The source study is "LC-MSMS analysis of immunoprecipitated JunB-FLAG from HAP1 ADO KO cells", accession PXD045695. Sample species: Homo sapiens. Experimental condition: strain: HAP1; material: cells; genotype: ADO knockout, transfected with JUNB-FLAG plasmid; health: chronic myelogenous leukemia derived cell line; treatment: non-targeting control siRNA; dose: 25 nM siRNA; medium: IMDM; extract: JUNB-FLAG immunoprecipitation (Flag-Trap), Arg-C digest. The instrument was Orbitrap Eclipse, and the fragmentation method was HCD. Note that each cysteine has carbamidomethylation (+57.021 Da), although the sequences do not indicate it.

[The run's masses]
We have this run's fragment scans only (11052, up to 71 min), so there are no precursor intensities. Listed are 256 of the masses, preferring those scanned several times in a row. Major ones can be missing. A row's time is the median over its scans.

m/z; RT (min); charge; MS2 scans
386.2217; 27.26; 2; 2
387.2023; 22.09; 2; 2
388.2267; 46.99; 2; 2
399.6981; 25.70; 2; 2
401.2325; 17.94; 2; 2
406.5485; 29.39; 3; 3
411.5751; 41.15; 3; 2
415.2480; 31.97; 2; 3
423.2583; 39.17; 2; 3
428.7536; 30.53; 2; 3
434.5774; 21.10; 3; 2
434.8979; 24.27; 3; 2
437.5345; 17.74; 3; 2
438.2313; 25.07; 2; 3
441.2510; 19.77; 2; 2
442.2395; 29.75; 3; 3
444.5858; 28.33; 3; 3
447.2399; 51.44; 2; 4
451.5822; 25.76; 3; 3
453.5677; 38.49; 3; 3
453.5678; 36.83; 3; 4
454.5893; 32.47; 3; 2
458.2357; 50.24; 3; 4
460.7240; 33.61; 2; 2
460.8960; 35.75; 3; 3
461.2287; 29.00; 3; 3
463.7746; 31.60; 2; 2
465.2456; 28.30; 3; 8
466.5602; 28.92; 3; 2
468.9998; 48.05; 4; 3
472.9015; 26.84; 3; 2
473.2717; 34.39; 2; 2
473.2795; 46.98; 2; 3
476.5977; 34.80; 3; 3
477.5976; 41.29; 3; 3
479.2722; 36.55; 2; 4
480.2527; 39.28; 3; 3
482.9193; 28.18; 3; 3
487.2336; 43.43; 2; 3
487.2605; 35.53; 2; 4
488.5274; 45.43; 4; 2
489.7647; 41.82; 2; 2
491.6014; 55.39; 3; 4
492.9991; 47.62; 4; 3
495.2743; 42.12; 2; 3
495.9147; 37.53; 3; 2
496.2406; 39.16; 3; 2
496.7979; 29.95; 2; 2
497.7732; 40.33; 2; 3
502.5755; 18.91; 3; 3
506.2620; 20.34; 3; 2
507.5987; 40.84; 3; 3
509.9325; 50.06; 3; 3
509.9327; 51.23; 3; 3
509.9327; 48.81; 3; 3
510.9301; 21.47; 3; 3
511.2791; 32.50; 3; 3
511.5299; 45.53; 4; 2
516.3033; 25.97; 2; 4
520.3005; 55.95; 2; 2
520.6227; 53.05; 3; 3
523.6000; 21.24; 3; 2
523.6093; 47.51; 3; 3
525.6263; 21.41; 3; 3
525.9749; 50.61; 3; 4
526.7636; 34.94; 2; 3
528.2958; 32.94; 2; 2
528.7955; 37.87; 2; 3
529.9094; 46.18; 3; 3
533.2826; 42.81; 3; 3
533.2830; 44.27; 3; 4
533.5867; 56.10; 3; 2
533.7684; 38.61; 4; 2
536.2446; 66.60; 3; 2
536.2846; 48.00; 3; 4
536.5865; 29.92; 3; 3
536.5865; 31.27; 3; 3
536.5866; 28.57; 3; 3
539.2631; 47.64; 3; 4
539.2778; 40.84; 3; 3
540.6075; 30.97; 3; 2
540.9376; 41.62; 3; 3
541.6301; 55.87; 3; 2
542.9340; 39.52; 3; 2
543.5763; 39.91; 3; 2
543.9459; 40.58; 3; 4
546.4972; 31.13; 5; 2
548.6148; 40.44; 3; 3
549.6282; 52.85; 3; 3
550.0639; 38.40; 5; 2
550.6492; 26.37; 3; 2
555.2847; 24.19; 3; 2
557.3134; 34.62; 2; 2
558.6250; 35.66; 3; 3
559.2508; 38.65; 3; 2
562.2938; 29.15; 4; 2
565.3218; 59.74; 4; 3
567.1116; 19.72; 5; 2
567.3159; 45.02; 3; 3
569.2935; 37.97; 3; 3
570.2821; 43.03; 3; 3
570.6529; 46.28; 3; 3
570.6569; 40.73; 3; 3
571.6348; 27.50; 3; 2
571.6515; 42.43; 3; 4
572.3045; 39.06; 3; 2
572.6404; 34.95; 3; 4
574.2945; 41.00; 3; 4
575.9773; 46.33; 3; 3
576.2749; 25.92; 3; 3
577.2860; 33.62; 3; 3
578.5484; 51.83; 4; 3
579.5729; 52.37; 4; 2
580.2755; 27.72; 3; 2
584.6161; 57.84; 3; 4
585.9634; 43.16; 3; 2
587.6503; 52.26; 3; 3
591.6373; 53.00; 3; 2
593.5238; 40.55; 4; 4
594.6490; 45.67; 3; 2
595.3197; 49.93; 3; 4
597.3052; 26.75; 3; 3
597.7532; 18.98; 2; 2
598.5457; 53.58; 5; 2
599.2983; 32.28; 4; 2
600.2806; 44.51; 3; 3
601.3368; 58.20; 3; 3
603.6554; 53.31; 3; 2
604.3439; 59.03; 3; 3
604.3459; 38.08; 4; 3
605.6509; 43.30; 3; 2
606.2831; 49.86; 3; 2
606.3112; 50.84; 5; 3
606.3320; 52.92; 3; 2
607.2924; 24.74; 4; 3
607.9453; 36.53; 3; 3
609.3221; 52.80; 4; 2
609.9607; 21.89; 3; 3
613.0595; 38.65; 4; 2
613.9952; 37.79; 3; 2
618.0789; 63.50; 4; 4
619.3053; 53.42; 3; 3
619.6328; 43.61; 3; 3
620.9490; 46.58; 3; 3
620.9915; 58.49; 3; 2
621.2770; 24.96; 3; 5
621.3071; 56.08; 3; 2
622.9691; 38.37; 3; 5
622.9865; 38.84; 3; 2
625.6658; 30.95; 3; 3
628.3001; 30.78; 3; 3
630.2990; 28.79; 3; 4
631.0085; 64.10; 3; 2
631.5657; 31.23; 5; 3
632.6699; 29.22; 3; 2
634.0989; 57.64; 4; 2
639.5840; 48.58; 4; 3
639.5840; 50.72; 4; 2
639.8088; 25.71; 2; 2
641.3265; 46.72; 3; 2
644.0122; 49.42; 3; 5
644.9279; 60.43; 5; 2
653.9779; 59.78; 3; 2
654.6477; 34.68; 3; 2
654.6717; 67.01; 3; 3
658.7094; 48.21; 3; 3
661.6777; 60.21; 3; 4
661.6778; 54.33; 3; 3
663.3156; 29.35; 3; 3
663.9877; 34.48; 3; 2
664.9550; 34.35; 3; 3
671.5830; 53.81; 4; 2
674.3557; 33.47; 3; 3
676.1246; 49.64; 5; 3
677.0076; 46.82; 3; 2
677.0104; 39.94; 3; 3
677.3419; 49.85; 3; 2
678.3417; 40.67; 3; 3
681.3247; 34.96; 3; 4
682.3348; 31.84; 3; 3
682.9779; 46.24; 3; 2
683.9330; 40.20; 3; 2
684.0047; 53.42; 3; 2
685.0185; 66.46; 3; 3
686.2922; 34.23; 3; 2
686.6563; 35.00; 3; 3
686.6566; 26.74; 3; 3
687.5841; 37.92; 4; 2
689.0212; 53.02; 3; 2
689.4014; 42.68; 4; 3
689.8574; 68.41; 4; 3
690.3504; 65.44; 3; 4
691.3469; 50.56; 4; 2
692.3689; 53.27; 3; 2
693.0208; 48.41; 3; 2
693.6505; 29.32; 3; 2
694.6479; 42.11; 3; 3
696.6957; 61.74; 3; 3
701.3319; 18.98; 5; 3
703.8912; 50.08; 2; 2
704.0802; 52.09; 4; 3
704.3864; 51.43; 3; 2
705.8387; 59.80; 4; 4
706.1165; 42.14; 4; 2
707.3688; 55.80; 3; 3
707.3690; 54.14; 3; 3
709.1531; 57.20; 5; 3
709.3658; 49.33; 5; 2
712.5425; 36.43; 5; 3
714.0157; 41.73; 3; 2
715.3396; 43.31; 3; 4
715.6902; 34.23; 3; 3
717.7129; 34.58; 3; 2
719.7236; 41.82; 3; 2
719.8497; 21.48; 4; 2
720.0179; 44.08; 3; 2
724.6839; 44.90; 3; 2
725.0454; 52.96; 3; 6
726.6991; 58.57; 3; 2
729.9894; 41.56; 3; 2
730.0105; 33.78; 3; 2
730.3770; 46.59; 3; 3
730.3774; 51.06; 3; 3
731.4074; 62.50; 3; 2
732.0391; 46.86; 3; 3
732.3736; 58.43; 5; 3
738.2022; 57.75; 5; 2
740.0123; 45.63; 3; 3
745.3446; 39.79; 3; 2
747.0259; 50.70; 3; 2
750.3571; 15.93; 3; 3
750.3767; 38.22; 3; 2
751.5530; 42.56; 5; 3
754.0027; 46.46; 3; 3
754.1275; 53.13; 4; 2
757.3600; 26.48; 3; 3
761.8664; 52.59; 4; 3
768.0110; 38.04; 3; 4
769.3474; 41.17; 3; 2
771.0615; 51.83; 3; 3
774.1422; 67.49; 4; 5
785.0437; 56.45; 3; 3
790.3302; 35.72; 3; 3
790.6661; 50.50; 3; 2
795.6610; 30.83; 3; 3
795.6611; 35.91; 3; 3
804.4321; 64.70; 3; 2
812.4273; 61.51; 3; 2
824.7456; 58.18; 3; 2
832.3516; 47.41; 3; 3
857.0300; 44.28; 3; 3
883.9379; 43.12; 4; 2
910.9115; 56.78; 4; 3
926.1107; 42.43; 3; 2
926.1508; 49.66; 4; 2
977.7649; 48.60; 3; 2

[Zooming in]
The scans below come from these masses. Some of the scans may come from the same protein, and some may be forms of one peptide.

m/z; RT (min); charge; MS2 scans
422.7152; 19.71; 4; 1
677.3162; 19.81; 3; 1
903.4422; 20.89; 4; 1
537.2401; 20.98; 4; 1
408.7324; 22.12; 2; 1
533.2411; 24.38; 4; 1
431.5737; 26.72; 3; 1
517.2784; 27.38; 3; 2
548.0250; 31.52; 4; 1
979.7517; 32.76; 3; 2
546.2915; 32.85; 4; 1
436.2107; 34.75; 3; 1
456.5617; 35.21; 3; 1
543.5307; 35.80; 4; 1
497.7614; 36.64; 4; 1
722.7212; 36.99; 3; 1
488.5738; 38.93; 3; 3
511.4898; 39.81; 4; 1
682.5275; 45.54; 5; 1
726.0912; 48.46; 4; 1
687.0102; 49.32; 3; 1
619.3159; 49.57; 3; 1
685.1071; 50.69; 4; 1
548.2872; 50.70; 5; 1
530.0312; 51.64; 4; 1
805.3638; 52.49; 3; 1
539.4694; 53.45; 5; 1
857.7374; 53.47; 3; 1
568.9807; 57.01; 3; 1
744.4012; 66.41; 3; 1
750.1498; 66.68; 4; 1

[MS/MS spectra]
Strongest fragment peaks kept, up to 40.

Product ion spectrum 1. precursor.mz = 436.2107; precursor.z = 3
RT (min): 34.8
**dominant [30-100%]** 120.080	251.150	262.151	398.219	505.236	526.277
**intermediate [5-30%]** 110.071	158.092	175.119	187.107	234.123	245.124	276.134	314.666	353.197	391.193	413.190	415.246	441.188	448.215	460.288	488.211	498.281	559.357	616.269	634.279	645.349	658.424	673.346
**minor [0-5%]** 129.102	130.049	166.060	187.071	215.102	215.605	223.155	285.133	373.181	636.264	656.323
Best match: LHFQFEGGESR (prob. 99%)
Peak labels:
110.071	immonium H
120.080	immonium F
158.092	y1-NH3
175.119	y1
187.071	EG internal
215.605	y4-H2O^2
223.155	a2
245.124	y2-NH3
251.150	b2
262.151	y2
276.134	FQ internal
285.133	HF internal
373.181	y3-H2O
391.193	y3
398.219	b3
413.190	HFQ internal
448.215	y4
488.211	y5-NH3
498.281	a4
505.236	y5
526.277	b4
616.269	y6-H2O
634.279	y6
645.349	a5
656.323	b5-NH3
673.346	b5

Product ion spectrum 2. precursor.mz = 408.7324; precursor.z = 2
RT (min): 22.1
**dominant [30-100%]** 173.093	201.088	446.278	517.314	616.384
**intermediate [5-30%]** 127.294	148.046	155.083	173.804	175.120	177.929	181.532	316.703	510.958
Best match: AEVASALR (prob. 99%)
Peak labels:
173.093	a2
175.120	y1
201.088	b2
446.278	y4
517.314	y5
616.384	y6

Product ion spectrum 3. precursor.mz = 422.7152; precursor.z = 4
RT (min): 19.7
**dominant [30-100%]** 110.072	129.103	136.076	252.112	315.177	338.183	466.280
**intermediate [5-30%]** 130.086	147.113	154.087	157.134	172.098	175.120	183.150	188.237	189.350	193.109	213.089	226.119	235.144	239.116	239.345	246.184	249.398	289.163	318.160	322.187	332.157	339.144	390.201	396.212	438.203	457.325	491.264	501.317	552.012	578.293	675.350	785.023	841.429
Best match: no peptide assigned

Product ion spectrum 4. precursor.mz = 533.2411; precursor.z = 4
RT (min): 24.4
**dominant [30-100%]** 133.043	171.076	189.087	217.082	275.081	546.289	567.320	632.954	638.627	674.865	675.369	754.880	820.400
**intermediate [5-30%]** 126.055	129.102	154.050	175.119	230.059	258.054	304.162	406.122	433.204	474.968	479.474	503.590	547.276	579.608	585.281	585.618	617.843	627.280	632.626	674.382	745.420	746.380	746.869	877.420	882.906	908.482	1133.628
Best match: SECNMCNTPKYAKLEER (prob. 99%)
Peak labels:
133.043	immonium C(cam)
175.119	y1
189.087	a2
217.082	b2
275.081	CN internal
304.162	y2
406.122	CNM internal
433.204	y3
503.590	y12^3
546.289	y4
567.320	y9^2
585.281	y14^3
585.618	y14^3 13C
617.843	y10^2
638.627	y15^3
674.382	y5
674.865	y11^2
675.369	y11^2 13C
745.420	y6
754.880	y12^2
820.400	y13^2
877.420	y14^2
908.482	y7
1133.628	y9

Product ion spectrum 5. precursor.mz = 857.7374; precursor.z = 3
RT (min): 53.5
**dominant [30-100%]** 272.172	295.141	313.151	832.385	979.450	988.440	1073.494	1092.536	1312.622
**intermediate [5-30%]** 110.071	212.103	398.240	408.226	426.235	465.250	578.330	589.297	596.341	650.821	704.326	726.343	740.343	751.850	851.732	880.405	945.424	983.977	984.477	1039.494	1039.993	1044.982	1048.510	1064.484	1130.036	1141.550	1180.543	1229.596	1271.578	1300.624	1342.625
Best match: unknown

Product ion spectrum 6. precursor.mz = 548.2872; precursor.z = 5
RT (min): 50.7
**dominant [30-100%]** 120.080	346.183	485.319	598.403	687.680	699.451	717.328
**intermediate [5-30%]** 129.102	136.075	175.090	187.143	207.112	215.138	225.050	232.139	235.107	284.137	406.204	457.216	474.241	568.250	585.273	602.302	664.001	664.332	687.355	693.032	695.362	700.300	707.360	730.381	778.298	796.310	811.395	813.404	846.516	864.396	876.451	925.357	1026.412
Best match: NGSSLAKIYTEAKKVPWFDQQNGR (prob. 90%)
Peak labels:
120.080	immonium F
136.075	immonium Y
232.139	y2
346.183	y3
457.216	y4-NH3
474.241	y4
585.273	y5-NH3
602.302	y5
700.300	y6-NH3
717.328	y6
864.396	y7

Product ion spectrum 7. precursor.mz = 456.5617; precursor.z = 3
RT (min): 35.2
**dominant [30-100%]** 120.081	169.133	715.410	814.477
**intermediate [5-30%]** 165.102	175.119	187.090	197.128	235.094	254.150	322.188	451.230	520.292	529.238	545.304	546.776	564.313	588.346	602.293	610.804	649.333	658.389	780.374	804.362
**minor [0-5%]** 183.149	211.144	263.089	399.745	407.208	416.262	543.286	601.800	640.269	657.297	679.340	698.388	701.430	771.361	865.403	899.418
Best match: FQARDADIEFR (prob. 99%)
Peak labels:
120.081	immonium F
175.119	y1
322.188	y2
451.230	y3
546.776	y9^2
564.313	y4
601.800	y10-H2O^2
602.293	y10-NH3^2
610.804	y10^2
679.340	y5
804.362	b7
865.403	y7

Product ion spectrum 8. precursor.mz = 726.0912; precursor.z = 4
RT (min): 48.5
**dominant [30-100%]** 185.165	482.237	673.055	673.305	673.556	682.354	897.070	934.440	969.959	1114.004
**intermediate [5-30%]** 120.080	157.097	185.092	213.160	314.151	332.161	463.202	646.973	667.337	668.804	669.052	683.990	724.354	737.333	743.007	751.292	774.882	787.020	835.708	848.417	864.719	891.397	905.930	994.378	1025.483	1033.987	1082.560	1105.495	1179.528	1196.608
Best match: VIPSFMCQAGDFTNHNGTGGKSIYGSR (prob. 99%)
Peak labels:
120.080	immonium F
157.097	PS-CO internal
185.092	PS internal
185.165	a2
213.160	b2
314.151	PSF-H2O internal
332.161	PSF internal
463.202	PSFM internal
482.237	y4
646.973	y19^3
667.337	y13^2
673.055	y25^4
673.305	y25^4 13C
673.556	y25^4 13C2
682.354	y6
724.354	y14^2
743.007	y21^3
751.292	PSFMCQ internal
774.882	y15^2
835.708	y23^3
848.417	y16^2
864.719	y24^3
897.070	y25^3
905.930	y17^2
934.440	y18^2
969.959	y19^2
1025.483	y20-NH3^2
1033.987	y20^2
1082.560	y11
1105.495	y21-NH3^2
1114.004	y21^2
1179.528	y22^2
1196.608	y12

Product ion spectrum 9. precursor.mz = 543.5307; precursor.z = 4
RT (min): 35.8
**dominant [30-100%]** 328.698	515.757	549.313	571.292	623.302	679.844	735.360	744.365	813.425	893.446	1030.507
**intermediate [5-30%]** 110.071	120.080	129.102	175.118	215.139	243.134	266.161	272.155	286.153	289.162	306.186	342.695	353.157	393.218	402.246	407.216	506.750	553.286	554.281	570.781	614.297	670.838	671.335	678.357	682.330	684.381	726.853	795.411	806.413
Best match: KHTGFLEISQHSQEFINR (prob. 99%)
Peak labels:
110.071	immonium H
120.080	immonium F
175.118	y1
215.139	LE-CO internal
243.134	LE internal
266.161	b2
286.153	b5^2
289.162	y2
342.695	b6^2
353.157	SQH internal
402.246	y3
407.216	b7^2
506.750	y8-H2O^2
515.757	y8^2
549.313	y4
553.286	b5-H2O
570.781	y9-H2O^2
614.297	y10-H2O^2
623.302	y10^2
670.838	y11-H2O^2
671.335	y11-NH3^2
678.357	y5
679.844	y11^2
684.381	b6
735.360	y12-H2O^2
744.365	y12^2
795.411	b7-H2O
806.413	y6
813.425	b7
893.446	y7
1030.507	y8

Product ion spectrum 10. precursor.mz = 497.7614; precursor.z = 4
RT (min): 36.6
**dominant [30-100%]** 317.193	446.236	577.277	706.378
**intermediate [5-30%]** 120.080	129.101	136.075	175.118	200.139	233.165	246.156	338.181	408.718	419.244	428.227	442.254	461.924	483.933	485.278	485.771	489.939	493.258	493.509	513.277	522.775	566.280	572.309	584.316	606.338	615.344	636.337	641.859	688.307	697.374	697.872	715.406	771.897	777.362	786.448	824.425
Best match: NIREAKEKLEAEMEAAR (prob. 99%)
Peak labels:
175.118	y1
200.139	a2
246.156	y2
317.193	y3
428.227	y4-H2O
446.236	y4
485.278	b8^2
493.258	precursor-H2O^4
493.509	precursor-NH3^4
513.277	b4
577.277	y5
584.316	b5
606.338	b10^2
641.859	b11^2
688.307	y6-H2O
697.374	b12-H2O^2
697.872	b12-NH3^2
706.378	b12^2
771.897	b13^2
777.362	y7
824.425	b7-NH3

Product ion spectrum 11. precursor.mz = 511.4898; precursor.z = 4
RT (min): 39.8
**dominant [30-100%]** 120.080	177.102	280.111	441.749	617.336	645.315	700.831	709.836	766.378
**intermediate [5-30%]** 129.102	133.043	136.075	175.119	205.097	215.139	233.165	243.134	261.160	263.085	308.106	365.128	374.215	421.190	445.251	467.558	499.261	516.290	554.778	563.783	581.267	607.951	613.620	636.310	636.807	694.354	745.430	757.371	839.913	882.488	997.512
Best match: GFCFLEYEDHKTAAQAR (prob. 99%)
Peak labels:
120.080	immonium F
133.043	immonium C(cam)
136.075	immonium Y
175.119	y1
177.102	a2
205.097	b2
215.139	LE-CO internal
233.165	FL-CO internal
243.134	LE internal
261.160	FL internal
280.111	FC-CO internal
308.106	FC internal
365.128	b3
374.215	y3
421.190	CFL internal
441.749	y8^2
445.251	y4
499.261	y9^2
516.290	y5
554.778	y10-H2O^2
563.783	y10^2
613.620	y15^3
617.336	y6
636.310	y11-H2O^2
636.807	y11-NH3^2
645.315	y11^2
700.831	y12-H2O^2
709.836	y12^2
745.430	y7
757.371	y13-H2O^2
766.378	y13^2
839.913	y14^2
882.488	y8
997.512	y9

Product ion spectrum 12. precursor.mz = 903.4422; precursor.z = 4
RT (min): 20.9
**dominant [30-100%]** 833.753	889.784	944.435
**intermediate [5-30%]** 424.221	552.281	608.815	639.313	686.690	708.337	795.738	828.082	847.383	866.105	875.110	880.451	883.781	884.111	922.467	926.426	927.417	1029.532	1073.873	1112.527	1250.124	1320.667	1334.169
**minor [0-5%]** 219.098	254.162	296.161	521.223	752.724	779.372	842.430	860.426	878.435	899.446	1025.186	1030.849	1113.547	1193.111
Best match: RPRPPNAPSQDGKEAKAGEAPTENPAPPTQQSSAE (prob. 90%)
Peak labels:
219.098	y2
254.162	b2
296.161	PPT internal
424.221	PPTQ internal
521.223	y5
552.281	PPTQQ internal
608.815	b11^2
639.313	PPTQQS internal
686.690	b20^3
752.724	b22^3
795.738	b23^3
833.753	b24^3
847.383	y8
866.105	b25^3
889.784	b26^3
926.426	y9-H2O
927.417	y9-NH3
944.435	y9
1029.532	b20^2
1030.849	b30^3
1112.527	y11
1193.111	b23^2
1250.124	b24^2
1334.169	b26^2

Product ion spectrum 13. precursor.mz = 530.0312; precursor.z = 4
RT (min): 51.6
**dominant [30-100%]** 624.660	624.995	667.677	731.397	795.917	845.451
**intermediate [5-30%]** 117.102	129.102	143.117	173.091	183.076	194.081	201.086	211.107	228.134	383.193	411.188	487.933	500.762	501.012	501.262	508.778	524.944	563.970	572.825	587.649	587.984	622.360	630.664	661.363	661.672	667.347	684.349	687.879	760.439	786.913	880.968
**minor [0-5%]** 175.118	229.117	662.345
Best match: VQEAVESMVKSLERENIR (prob. 99%)
Peak labels:
173.091	EA-CO internal
175.118	y1
183.076	EA-H2O internal
201.086	EA internal
211.107	b2-NH3
228.134	b2
229.117	VE internal
411.188	b4-NH3
487.933	y12^3
508.778	y8^2
563.970	y14^3
572.825	y9^2
587.649	y15^3
587.984	y15^3 13C
622.360	y10^2
630.664	y16^3
687.879	y11^2
731.397	y12^2
786.913	y13-H2O^2
795.917	y13^2
845.451	y14^2
880.968	y15^2

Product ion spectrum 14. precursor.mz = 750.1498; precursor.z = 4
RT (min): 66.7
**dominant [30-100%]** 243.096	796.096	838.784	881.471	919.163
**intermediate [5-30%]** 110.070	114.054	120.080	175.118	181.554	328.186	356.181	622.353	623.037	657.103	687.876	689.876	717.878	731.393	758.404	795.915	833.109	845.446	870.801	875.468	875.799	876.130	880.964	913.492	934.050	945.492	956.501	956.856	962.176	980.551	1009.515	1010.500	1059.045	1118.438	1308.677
Relative to scan 13, the neutral mass is about 880.47 Da heavier. Shared peaks include scan 13's y1, y10^2, y11^2, y12^2, y13^2, y14^2 and y15^2.
Best match: (+42.01)-AELQQLRVQEAVESMVKSLERENIR (prob. 99%)
Peak labels:
114.054	b1
175.118	y1
243.096	b2
328.186	a3
356.181	b3
622.353	y10^2
687.876	y11^2
731.393	y12^2
758.404	y19^3
795.915	y13^2
796.096	y20^3
838.784	y21^3
845.446	y14^2
880.964	y15^2
881.471	b7
919.163	y23^3
945.492	y16^2
962.176	y24^3
980.551	b8
1009.515	y17^2
1059.045	y18^2
1308.677	b11

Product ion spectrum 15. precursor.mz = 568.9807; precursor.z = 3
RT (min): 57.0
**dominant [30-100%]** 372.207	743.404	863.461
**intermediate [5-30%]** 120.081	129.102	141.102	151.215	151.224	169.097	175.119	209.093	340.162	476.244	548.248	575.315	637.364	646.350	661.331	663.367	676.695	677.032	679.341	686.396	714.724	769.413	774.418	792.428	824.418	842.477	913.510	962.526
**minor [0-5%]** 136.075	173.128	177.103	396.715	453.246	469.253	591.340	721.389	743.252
Best match: EPPGGQLLAVPAVSVDR (prob. 99%)
Peak labels:
141.102	PA-CO internal
169.097	PA internal
175.119	y1
209.093	b2-H2O
340.162	PGGQ internal
372.207	y7^2
453.246	PGGQL internal
476.244	y4
548.248	b6-H2O
575.315	y5
646.350	y6
661.331	b7-H2O
679.341	b7
743.404	y7
774.418	b8-H2O
792.428	b8
842.477	y8
863.461	b9
913.510	y9
962.526	b10

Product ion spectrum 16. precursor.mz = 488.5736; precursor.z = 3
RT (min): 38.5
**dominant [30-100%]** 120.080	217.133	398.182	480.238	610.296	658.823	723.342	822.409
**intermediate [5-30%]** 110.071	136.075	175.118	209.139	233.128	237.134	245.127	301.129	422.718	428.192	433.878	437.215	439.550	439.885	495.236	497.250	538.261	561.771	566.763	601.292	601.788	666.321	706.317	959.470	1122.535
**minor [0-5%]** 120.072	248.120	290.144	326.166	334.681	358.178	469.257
Best match: FPPYHVGQTFDR (prob. 99%)
Peak labels:
110.071	immonium H
120.080	immonium F
136.075	immonium Y
175.118	y1
209.139	HV-CO internal
217.133	a2
237.134	HV internal
245.127	b2
290.144	y2
301.129	YH internal
358.178	PPY internal
398.182	PYH internal
437.215	y3
439.550	y11^3
439.885	y11^3 13C
480.238	y8^2
495.236	PPYH internal
497.250	PYHV internal
538.261	y4
561.771	y9^2
601.292	y10-H2O^2
601.788	y10-NH3^2
610.296	y10^2
658.823	y11^2
666.321	y5
706.317	y6-NH3
723.342	y6
822.409	y7
959.470	y8
1122.535	y9

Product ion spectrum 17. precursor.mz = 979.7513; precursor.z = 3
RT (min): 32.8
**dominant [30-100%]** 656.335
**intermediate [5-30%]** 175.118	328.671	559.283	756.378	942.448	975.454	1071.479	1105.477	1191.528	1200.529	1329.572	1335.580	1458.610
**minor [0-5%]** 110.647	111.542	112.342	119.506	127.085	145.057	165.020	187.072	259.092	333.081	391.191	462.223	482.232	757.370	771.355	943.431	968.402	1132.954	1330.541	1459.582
Best match: GPPRNYAGEEEEEGSGSSEGFDPPATDR (prob. 99%)
Peak labels:
127.085	a2
175.118	y1
187.072	GE internal
259.092	EE internal
328.671	y6^2
391.191	y3
462.223	y4
559.283	y5
656.335	y6
756.378	b7
771.355	y7
942.448	b9
975.454	y9
1071.479	b10
1132.954	b22-NH3^2
1191.528	y11
1200.529	b11
1329.572	b12
1335.580	y13
1458.610	b13

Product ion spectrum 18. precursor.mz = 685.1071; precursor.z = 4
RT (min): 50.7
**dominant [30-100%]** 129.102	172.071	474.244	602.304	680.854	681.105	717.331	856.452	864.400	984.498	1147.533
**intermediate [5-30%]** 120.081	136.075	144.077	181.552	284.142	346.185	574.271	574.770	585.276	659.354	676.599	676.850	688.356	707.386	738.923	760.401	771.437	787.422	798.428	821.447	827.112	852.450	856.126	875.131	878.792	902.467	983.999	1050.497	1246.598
The same neutral mass as scan 6, in a different charge state and at about the same time. Shared peaks include scan 6's y3, y4, y5, y6 and y7.
Best match: NGSSLAKIYTEAKKVPWFDQQNGR (prob. 99%)
Peak labels:
120.081	immonium F
136.075	immonium Y
144.077	a2
172.071	b2
284.142	PW internal
346.185	y3
474.244	y4
574.271	y9^2
574.770	y9^2 13C
585.276	y5-NH3
602.304	y5
680.854	precursor-NH3^4
681.105	precursor-NH3^4 13C
717.331	y6
760.401	y19^3
771.437	b8
787.422	y13^2
827.112	y21^3
856.126	y22^3
864.400	y7
875.131	y23^3
902.467	y15^2
983.999	y16^2
984.498	y16^2 13C
1147.533	y9
1246.598	y10

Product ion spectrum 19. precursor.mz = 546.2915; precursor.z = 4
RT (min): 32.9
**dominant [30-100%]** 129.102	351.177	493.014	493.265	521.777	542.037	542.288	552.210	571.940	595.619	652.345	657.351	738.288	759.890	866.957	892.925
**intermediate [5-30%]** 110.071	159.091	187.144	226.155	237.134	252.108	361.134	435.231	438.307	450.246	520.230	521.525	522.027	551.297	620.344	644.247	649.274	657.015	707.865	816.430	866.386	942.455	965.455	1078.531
Best match: VNHVTLSQPKIVKWDRDM(+15.99) (prob. 99%)
Peak labels:
110.071	immonium H
159.091	immonium W
226.155	PK internal
237.134	HV internal
252.108	NH internal
351.177	b3
361.134	y5-NH3^2
435.231	y10^3
438.307	PKIV internal
450.246	b4
493.014	y16^4
493.265	y16^4 13C
521.525	y17^4
521.777	y17^4 13C
522.027	y17^4 13C2
542.037	precursor-NH3^4
542.288	precursor-NH3^4 13C
551.297	b5
552.210	y4
620.344	y10-CH4SO^2
652.345	y10^2
657.015	y16^3
657.351	y16^3 13C
707.865	y11-NH3^2
738.288	y5
759.890	y12^2
816.430	y13^2
866.386	y6
866.957	y14^2
965.455	y7
1078.531	y8

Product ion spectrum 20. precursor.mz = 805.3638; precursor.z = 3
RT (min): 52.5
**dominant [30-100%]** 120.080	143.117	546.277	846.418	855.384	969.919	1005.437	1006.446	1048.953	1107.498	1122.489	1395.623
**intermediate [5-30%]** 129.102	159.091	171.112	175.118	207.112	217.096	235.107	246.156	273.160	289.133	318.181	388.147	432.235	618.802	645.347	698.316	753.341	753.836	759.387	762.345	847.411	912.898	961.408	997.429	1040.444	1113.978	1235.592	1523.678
Best match: GLFSANDWQCKTCSNVNWAR (prob. 99%)
Peak labels:
120.080	immonium F
143.117	a2
159.091	immonium W
171.112	b2
175.118	y1
207.112	FS-CO internal
217.096	FS-H2O internal
235.107	FS internal
246.156	y2
289.133	CK internal
318.181	b3
388.147	SAND internal
432.235	y3
546.277	y4
645.347	y5
698.316	y11^2
753.341	y12-H2O^2
753.836	y12-NH3^2
759.387	y6
762.345	y12^2
846.418	y7
855.384	y13^2
912.898	y14^2
961.408	y15-NH3^2
969.919	y15^2
1005.437	y16^2
1006.446	y8
1040.444	y17-NH3^2
1048.953	y17^2
1107.498	y9
1113.978	y18-NH3^2
1122.489	y18^2
1235.592	y10
1395.623	y11
1523.678	y12

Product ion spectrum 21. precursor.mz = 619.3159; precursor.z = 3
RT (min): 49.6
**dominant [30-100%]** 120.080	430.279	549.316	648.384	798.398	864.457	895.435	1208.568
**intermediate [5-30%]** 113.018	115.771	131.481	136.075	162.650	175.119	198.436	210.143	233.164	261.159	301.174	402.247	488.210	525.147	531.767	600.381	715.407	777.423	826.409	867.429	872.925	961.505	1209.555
Best match: LFERYGEPSEVFINR (prob. 99%)
Peak labels:
120.080	immonium F
136.075	immonium Y
175.119	y1
233.164	a2
261.159	b2
402.247	y3
549.316	y4
648.384	y5
777.423	y6
798.398	y13^2
864.457	y7
895.435	b7
961.505	y8
1208.568	b10

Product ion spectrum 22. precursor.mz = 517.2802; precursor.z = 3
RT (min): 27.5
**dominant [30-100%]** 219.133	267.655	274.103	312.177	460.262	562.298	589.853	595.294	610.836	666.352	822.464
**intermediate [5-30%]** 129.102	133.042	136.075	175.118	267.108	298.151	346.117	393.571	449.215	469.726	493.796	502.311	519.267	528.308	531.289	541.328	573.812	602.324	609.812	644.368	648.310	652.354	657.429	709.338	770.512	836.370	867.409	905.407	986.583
Best match: TSKKIVITDCGQLS (prob. 90%)
Peak labels:
133.042	immonium C(cam)
219.133	y2
346.117	CGQ internal
493.796	b9^2
541.328	b5-NH3
573.812	b10^2
602.324	b11^2
657.429	b6
666.352	b12^2
770.512	b7
986.583	b9

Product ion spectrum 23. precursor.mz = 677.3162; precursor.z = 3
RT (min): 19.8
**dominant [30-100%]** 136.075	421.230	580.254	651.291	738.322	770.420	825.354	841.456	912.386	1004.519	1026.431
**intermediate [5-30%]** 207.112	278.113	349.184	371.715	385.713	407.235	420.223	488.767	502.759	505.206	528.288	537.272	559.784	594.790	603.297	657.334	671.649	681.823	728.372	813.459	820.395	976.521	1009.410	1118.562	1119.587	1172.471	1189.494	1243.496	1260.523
Best match: KRAGDELAYNSSSACASSR (prob. 99%)
Peak labels:
136.075	immonium Y
278.113	YN internal
349.184	y3
385.713	b7^2
420.223	y4
421.230	b8^2
502.759	b9^2
505.206	y10-NH3^2
528.288	b5
559.784	b10^2
580.254	y5
594.790	b11-NH3^2
603.297	b11^2
651.291	y6
657.334	b6
671.649	precursor-NH3^3
681.823	b13-NH3^2
738.322	y7
770.420	b7
813.459	a8
825.354	y8
841.456	b8
912.386	y9
976.521	a9
1004.519	b9
1009.410	y10-NH3
1026.431	y10
1118.562	b10
1172.471	y11-NH3
1189.494	y11
1243.496	y12-NH3
1260.523	y12

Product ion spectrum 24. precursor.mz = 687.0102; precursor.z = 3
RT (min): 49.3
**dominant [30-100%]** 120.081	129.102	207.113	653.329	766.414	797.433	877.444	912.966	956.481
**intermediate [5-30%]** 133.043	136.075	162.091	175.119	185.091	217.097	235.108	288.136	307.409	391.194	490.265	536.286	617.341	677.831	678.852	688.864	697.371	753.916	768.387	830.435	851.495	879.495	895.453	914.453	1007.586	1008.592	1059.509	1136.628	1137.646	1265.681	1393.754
Best match: FSACSLQEEKLIYVSER (prob. 99%)
Peak labels:
120.081	immonium F
133.043	immonium C(cam)
136.075	immonium Y
175.119	y1
207.113	a2
217.097	b2-H2O
235.108	b2
288.136	b3-H2O
391.194	y3
490.265	y4
653.329	y5
688.864	y11-NH3^2
697.371	y11^2
753.916	y12^2
766.414	y6
797.433	y13^2
877.444	y14^2
879.495	y7
912.966	y15^2
956.481	y16^2
1007.586	y8
1008.592	y8 13C
1136.628	y9
1265.681	y10
1393.754	y11

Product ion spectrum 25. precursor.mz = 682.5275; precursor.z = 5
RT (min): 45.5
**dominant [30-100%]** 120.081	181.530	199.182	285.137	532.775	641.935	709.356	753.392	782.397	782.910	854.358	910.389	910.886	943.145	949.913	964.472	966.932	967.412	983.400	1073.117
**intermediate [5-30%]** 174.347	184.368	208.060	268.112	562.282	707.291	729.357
Best match: FHDPSPAQSHTLQANDVFHKQQWFNCIR (prob. 60%)
Peak labels:
120.081	immonium F
285.137	b2
562.282	y4
709.356	y5
782.397	y11^2
967.412	b9

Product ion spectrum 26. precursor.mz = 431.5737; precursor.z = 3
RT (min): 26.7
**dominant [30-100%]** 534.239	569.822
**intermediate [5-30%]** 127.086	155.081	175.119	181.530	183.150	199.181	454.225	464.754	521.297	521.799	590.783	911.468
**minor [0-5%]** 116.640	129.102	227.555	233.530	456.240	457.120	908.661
Best match: GPPLPRDLQGSR (prob. 90%)
Peak labels:
127.086	a2
155.081	b2
175.119	y1
456.240	y8-NH3^2
464.754	y8^2
521.297	y9^2
521.799	y9^2 13C
569.822	y10^2
911.468	y8-NH3

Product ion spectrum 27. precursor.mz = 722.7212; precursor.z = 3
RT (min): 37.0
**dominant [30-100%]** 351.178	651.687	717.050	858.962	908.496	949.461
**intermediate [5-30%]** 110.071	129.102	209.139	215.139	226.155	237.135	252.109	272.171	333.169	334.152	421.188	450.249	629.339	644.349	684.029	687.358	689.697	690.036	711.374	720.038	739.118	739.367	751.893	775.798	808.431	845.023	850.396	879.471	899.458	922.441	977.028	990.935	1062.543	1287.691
Relative to scan 19, the neutral mass is about 16.00 Da lighter. Shared peaks include scan 19's b3 and b4. Shifted by that mass, divided by the ion's charge: that scan's y6 to 850.396, y7 to 949.461, y8 to 1062.543, y10^2 to 644.349, y12^2 to 751.893.
Best match: VNHVTLSQPKIVKWDRDM (prob. 99%)
Peak labels:
110.071	immonium H
209.139	HV-CO internal
215.139	TL internal
226.155	PK internal
237.135	HV internal
252.109	NH internal
333.169	b3-H2O
334.152	b3-NH3
351.178	b3
421.188	y3
450.249	b4
644.349	y10^2
651.687	y16^3
689.697	y17^3
690.036	y17^3 13C
717.050	precursor-NH3^3
751.893	y12^2
808.431	y13^2
850.396	y6
858.962	y14^2
879.471	b8
908.496	y15^2
949.461	y7
977.028	y16^2
1062.543	y8
1287.691	y10

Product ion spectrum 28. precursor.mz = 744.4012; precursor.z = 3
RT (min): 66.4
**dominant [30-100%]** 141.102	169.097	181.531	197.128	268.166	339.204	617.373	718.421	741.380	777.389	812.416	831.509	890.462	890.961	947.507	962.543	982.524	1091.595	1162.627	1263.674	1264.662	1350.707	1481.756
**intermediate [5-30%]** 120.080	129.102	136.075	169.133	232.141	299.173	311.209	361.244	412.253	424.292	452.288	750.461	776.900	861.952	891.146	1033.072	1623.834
Best match: APVAIGVAAMSTAEMLTSGLKGR (prob. 99%)
Peak labels:
141.102	a2
169.097	b2
169.133	PV-CO internal
197.128	PV internal
232.141	y2
268.166	b3
299.173	GVAA internal
311.209	a4
339.204	b4
424.292	a5
452.288	b5
617.373	y6
718.421	y7
741.380	y14^2
750.461	b9
776.900	y15^2
812.416	y16^2
831.509	y8
861.952	y17^2
890.462	y18^2
890.961	y18^2 13C
962.543	y9
982.524	y20^2
1091.595	y10
1162.627	y11
1263.674	y12
1350.707	y13
1481.756	y14
1623.834	y16

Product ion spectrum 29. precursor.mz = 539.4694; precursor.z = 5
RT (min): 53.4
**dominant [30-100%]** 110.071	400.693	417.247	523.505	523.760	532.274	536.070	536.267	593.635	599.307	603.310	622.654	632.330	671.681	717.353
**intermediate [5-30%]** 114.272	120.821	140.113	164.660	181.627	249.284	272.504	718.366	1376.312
Best match: no confident match

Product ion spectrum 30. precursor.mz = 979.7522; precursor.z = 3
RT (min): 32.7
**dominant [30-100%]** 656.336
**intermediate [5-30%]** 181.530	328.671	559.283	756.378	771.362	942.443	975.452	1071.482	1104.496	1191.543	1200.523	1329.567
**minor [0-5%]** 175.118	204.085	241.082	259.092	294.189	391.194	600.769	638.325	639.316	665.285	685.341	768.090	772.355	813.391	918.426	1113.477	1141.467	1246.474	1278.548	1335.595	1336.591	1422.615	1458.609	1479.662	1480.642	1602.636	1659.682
Same precursor as scan 17 and at about the same time. Recurring here: scan 17's y3, y5, y6, y6^2, y7, y9, y11 and y13.
Best match: GPPRNYAGEEEEEGSGSSEGFDPPATDR (prob. 99%)
Peak labels:
175.118	y1
241.082	EE-H2O internal
259.092	EE internal
328.671	y6^2
391.194	y3
559.283	y5
600.769	b11^2
638.325	y6-H2O
639.316	y6-NH3
656.336	y6
665.285	b12^2
685.341	b6
756.378	b7
771.362	y7
813.391	b8
918.426	y8
942.443	b9
975.452	y9
1071.482	b10
1104.496	y10
1141.467	b22^2
1191.543	y11
1200.523	b11
1278.548	y12
1329.567	b12
1335.595	y13
1336.591	y13 13C
1422.615	y14
1458.609	b13
1602.636	b15
1659.682	b16

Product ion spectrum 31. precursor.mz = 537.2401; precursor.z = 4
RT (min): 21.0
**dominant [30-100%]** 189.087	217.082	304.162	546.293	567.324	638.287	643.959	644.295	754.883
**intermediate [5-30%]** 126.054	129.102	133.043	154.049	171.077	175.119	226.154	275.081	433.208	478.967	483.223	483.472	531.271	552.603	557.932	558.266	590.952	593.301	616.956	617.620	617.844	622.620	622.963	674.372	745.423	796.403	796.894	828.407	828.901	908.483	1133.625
Compared with scan 4, this peptide measures about 16.00 Da heavier. The peaks in common include that scan's y3, y4, y6, y7, y9, y9^2, y10^2 and y12^2. Moved by the same mass, divided by the ion's charge: scan 4's y13^2 to 828.407, y15^3 to 643.959.
Best match: SECNM(+15.99)CNTPKYAKLEER (prob. 99%)
Peak labels:
133.043	immonium C(cam)
175.119	y1
189.087	a2
217.082	b2
226.154	PK internal
275.081	CN internal
304.162	y2
433.208	y3
483.223	y15^4
483.472	y15^4 13C
546.293	y4
552.603	y13^3
567.324	y9^2
617.844	y10^2
643.959	y15^3
644.295	y15^3 13C
745.423	y6
754.883	y12^2
796.403	y13-CH4SO^2
828.407	y13^2
828.901	y13^2 13C
908.483	y7
1133.625	y9

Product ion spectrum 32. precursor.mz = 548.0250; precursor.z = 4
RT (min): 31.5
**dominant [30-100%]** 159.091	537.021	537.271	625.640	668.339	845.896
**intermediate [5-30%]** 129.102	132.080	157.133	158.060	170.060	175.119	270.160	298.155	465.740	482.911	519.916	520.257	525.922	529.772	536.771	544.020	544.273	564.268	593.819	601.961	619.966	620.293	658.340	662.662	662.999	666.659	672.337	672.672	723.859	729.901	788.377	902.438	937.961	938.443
Best match: WKALDEMEKQQREQVDR (prob. 99%)
Peak labels:
159.091	immonium W
175.119	y1
298.155	b2-NH3
465.740	y7^2
482.911	y11^3
525.922	y12^3
529.772	y8^2
564.268	y13^3
593.819	y9^2
601.961	y14^3
625.640	y15^3
658.340	y10^2
668.339	y16^3
672.337	b16^3
672.672	b16^3 13C
723.859	y11^2
788.377	y12^2
845.896	y13^2
902.438	y14^2
937.961	y15^2

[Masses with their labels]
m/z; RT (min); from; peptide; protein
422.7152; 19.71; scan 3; no label; -
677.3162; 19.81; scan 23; KRAGDELAYNSSSACASSR; CACUL1
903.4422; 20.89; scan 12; RPRPPNAPSQDGKEAKAGEAPTENPAPPTQQSSAE; YBX3
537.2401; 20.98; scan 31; SECNM(+15.99)CNTPKYAKLEER; ZRANB2
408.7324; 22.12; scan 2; AEVASALR; ATG9A
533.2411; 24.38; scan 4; SECNMCNTPKYAKLEER; ZRANB2
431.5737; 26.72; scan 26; GPPLPRDLQGSR; ATG9A
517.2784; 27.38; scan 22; TSKKIVITDCGQLS; PPIF
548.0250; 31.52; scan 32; WKALDEMEKQQREQVDR; PSPC1
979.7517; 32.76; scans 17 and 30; GPPRNYAGEEEEEGSGSSEGFDPPATDR; YBX3
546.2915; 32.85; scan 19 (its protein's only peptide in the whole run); VNHVTLSQPKIVKWDRDM(+15.99); B2M (rests on one peptide)
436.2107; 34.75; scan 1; LHFQFEGGESR; PARG
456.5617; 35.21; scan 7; FQARDADIEFR; PARG
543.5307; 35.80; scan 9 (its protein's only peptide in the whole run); KHTGFLEISQHSQEFINR; TRMT10C (rests on one peptide)
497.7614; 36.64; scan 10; NIREAKEKLEAEMEAAR; PSPC1
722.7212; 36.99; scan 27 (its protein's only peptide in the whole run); VNHVTLSQPKIVKWDRDM; B2M (rests on one peptide)
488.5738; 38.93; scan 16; FPPYHVGQTFDR; YBX3
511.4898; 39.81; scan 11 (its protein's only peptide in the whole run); GFCFLEYEDHKTAAQAR; SYNCRIP (rests on one peptide)
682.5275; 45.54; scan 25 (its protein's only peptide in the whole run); FHDPSPAQSHTLQANDVFHKQQWFNCIR (uncertain); NET1, if the peptide is right (rests on one peptide)
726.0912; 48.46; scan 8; VIPSFMCQAGDFTNHNGTGGKSIYGSR; PPIF
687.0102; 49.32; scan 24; FSACSLQEEKLIYVSER; HYCC1
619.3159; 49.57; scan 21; LFERYGEPSEVFINR; PSPC1
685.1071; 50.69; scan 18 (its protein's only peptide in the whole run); NGSSLAKIYTEAKKVPWFDQQNGR; H1-10 (rests on one peptide)
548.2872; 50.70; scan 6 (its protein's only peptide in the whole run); NGSSLAKIYTEAKKVPWFDQQNGR; H1-10 (rests on one peptide)
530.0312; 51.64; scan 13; VQEAVESMVKSLERENIR; FAM136A
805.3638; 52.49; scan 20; GLFSANDWQCKTCSNVNWAR; ZRANB2
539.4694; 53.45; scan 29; no label; -
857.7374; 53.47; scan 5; no label; -
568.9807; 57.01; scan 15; EPPGGQLLAVPAVSVDR; CACUL1
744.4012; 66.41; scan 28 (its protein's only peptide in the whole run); APVAIGVAAMSTAEMLTSGLKGR; EIF2D (rests on one peptide)
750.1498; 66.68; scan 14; (+42.01)-AELQQLRVQEAVESMVKSLERENIR; FAM136A

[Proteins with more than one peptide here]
- Scans 1 and 7: 2 peptides of Poly(ADP-ribose) glycohydrolase (PARG, Q86W56). These scans cover residues 344-354 and 366-376 of its 976 residues.
- Scans 2 and 26: 2 peptides of Autophagy-related protein 9A (ATG9A, Q7Z3C6). These scans cover residues 632-643 and 646-653 of its 839 residues.
- Scans 4, 20 and 31: 2 peptides of Zinc finger Ran-binding domain-containing protein 2 (ZRANB2, O95218). These scans cover residues 62-81 and 83-99 of its 330 residues.
- Scans 8 and 22: 2 peptides of Peptidyl-prolyl cis-trans isomerase F, mitochondrial (PPIF, P30405). These scans cover residues 98-124 and 194-207 of its 207 residues.
- Scans 10, 21 and 32: 3 peptides of Paraspeckle component 1 (PSPC1, Q8WXF1). These scans cover residues 101-115 and 279-312 of its 523 residues.
- Scans 12, 16, 17 and 30: 3 peptides of Y-box-binding protein 3 (YBX3, P16989). These scans cover residues 187-214, 237-248 and 338-372 of its 372 residues.
- Scans 13 and 14: 2 peptides of Protein FAM136A (FAM136A, Q96C01). These scans cover residues 2-26 of its 138 residues.
- Scans 15 and 23: 2 peptides of CDK2-associated and cullin domain-containing protein 1 (CACUL1, Q86Y37). These scans cover residues 51-67 and 348-366 of its 369 residues.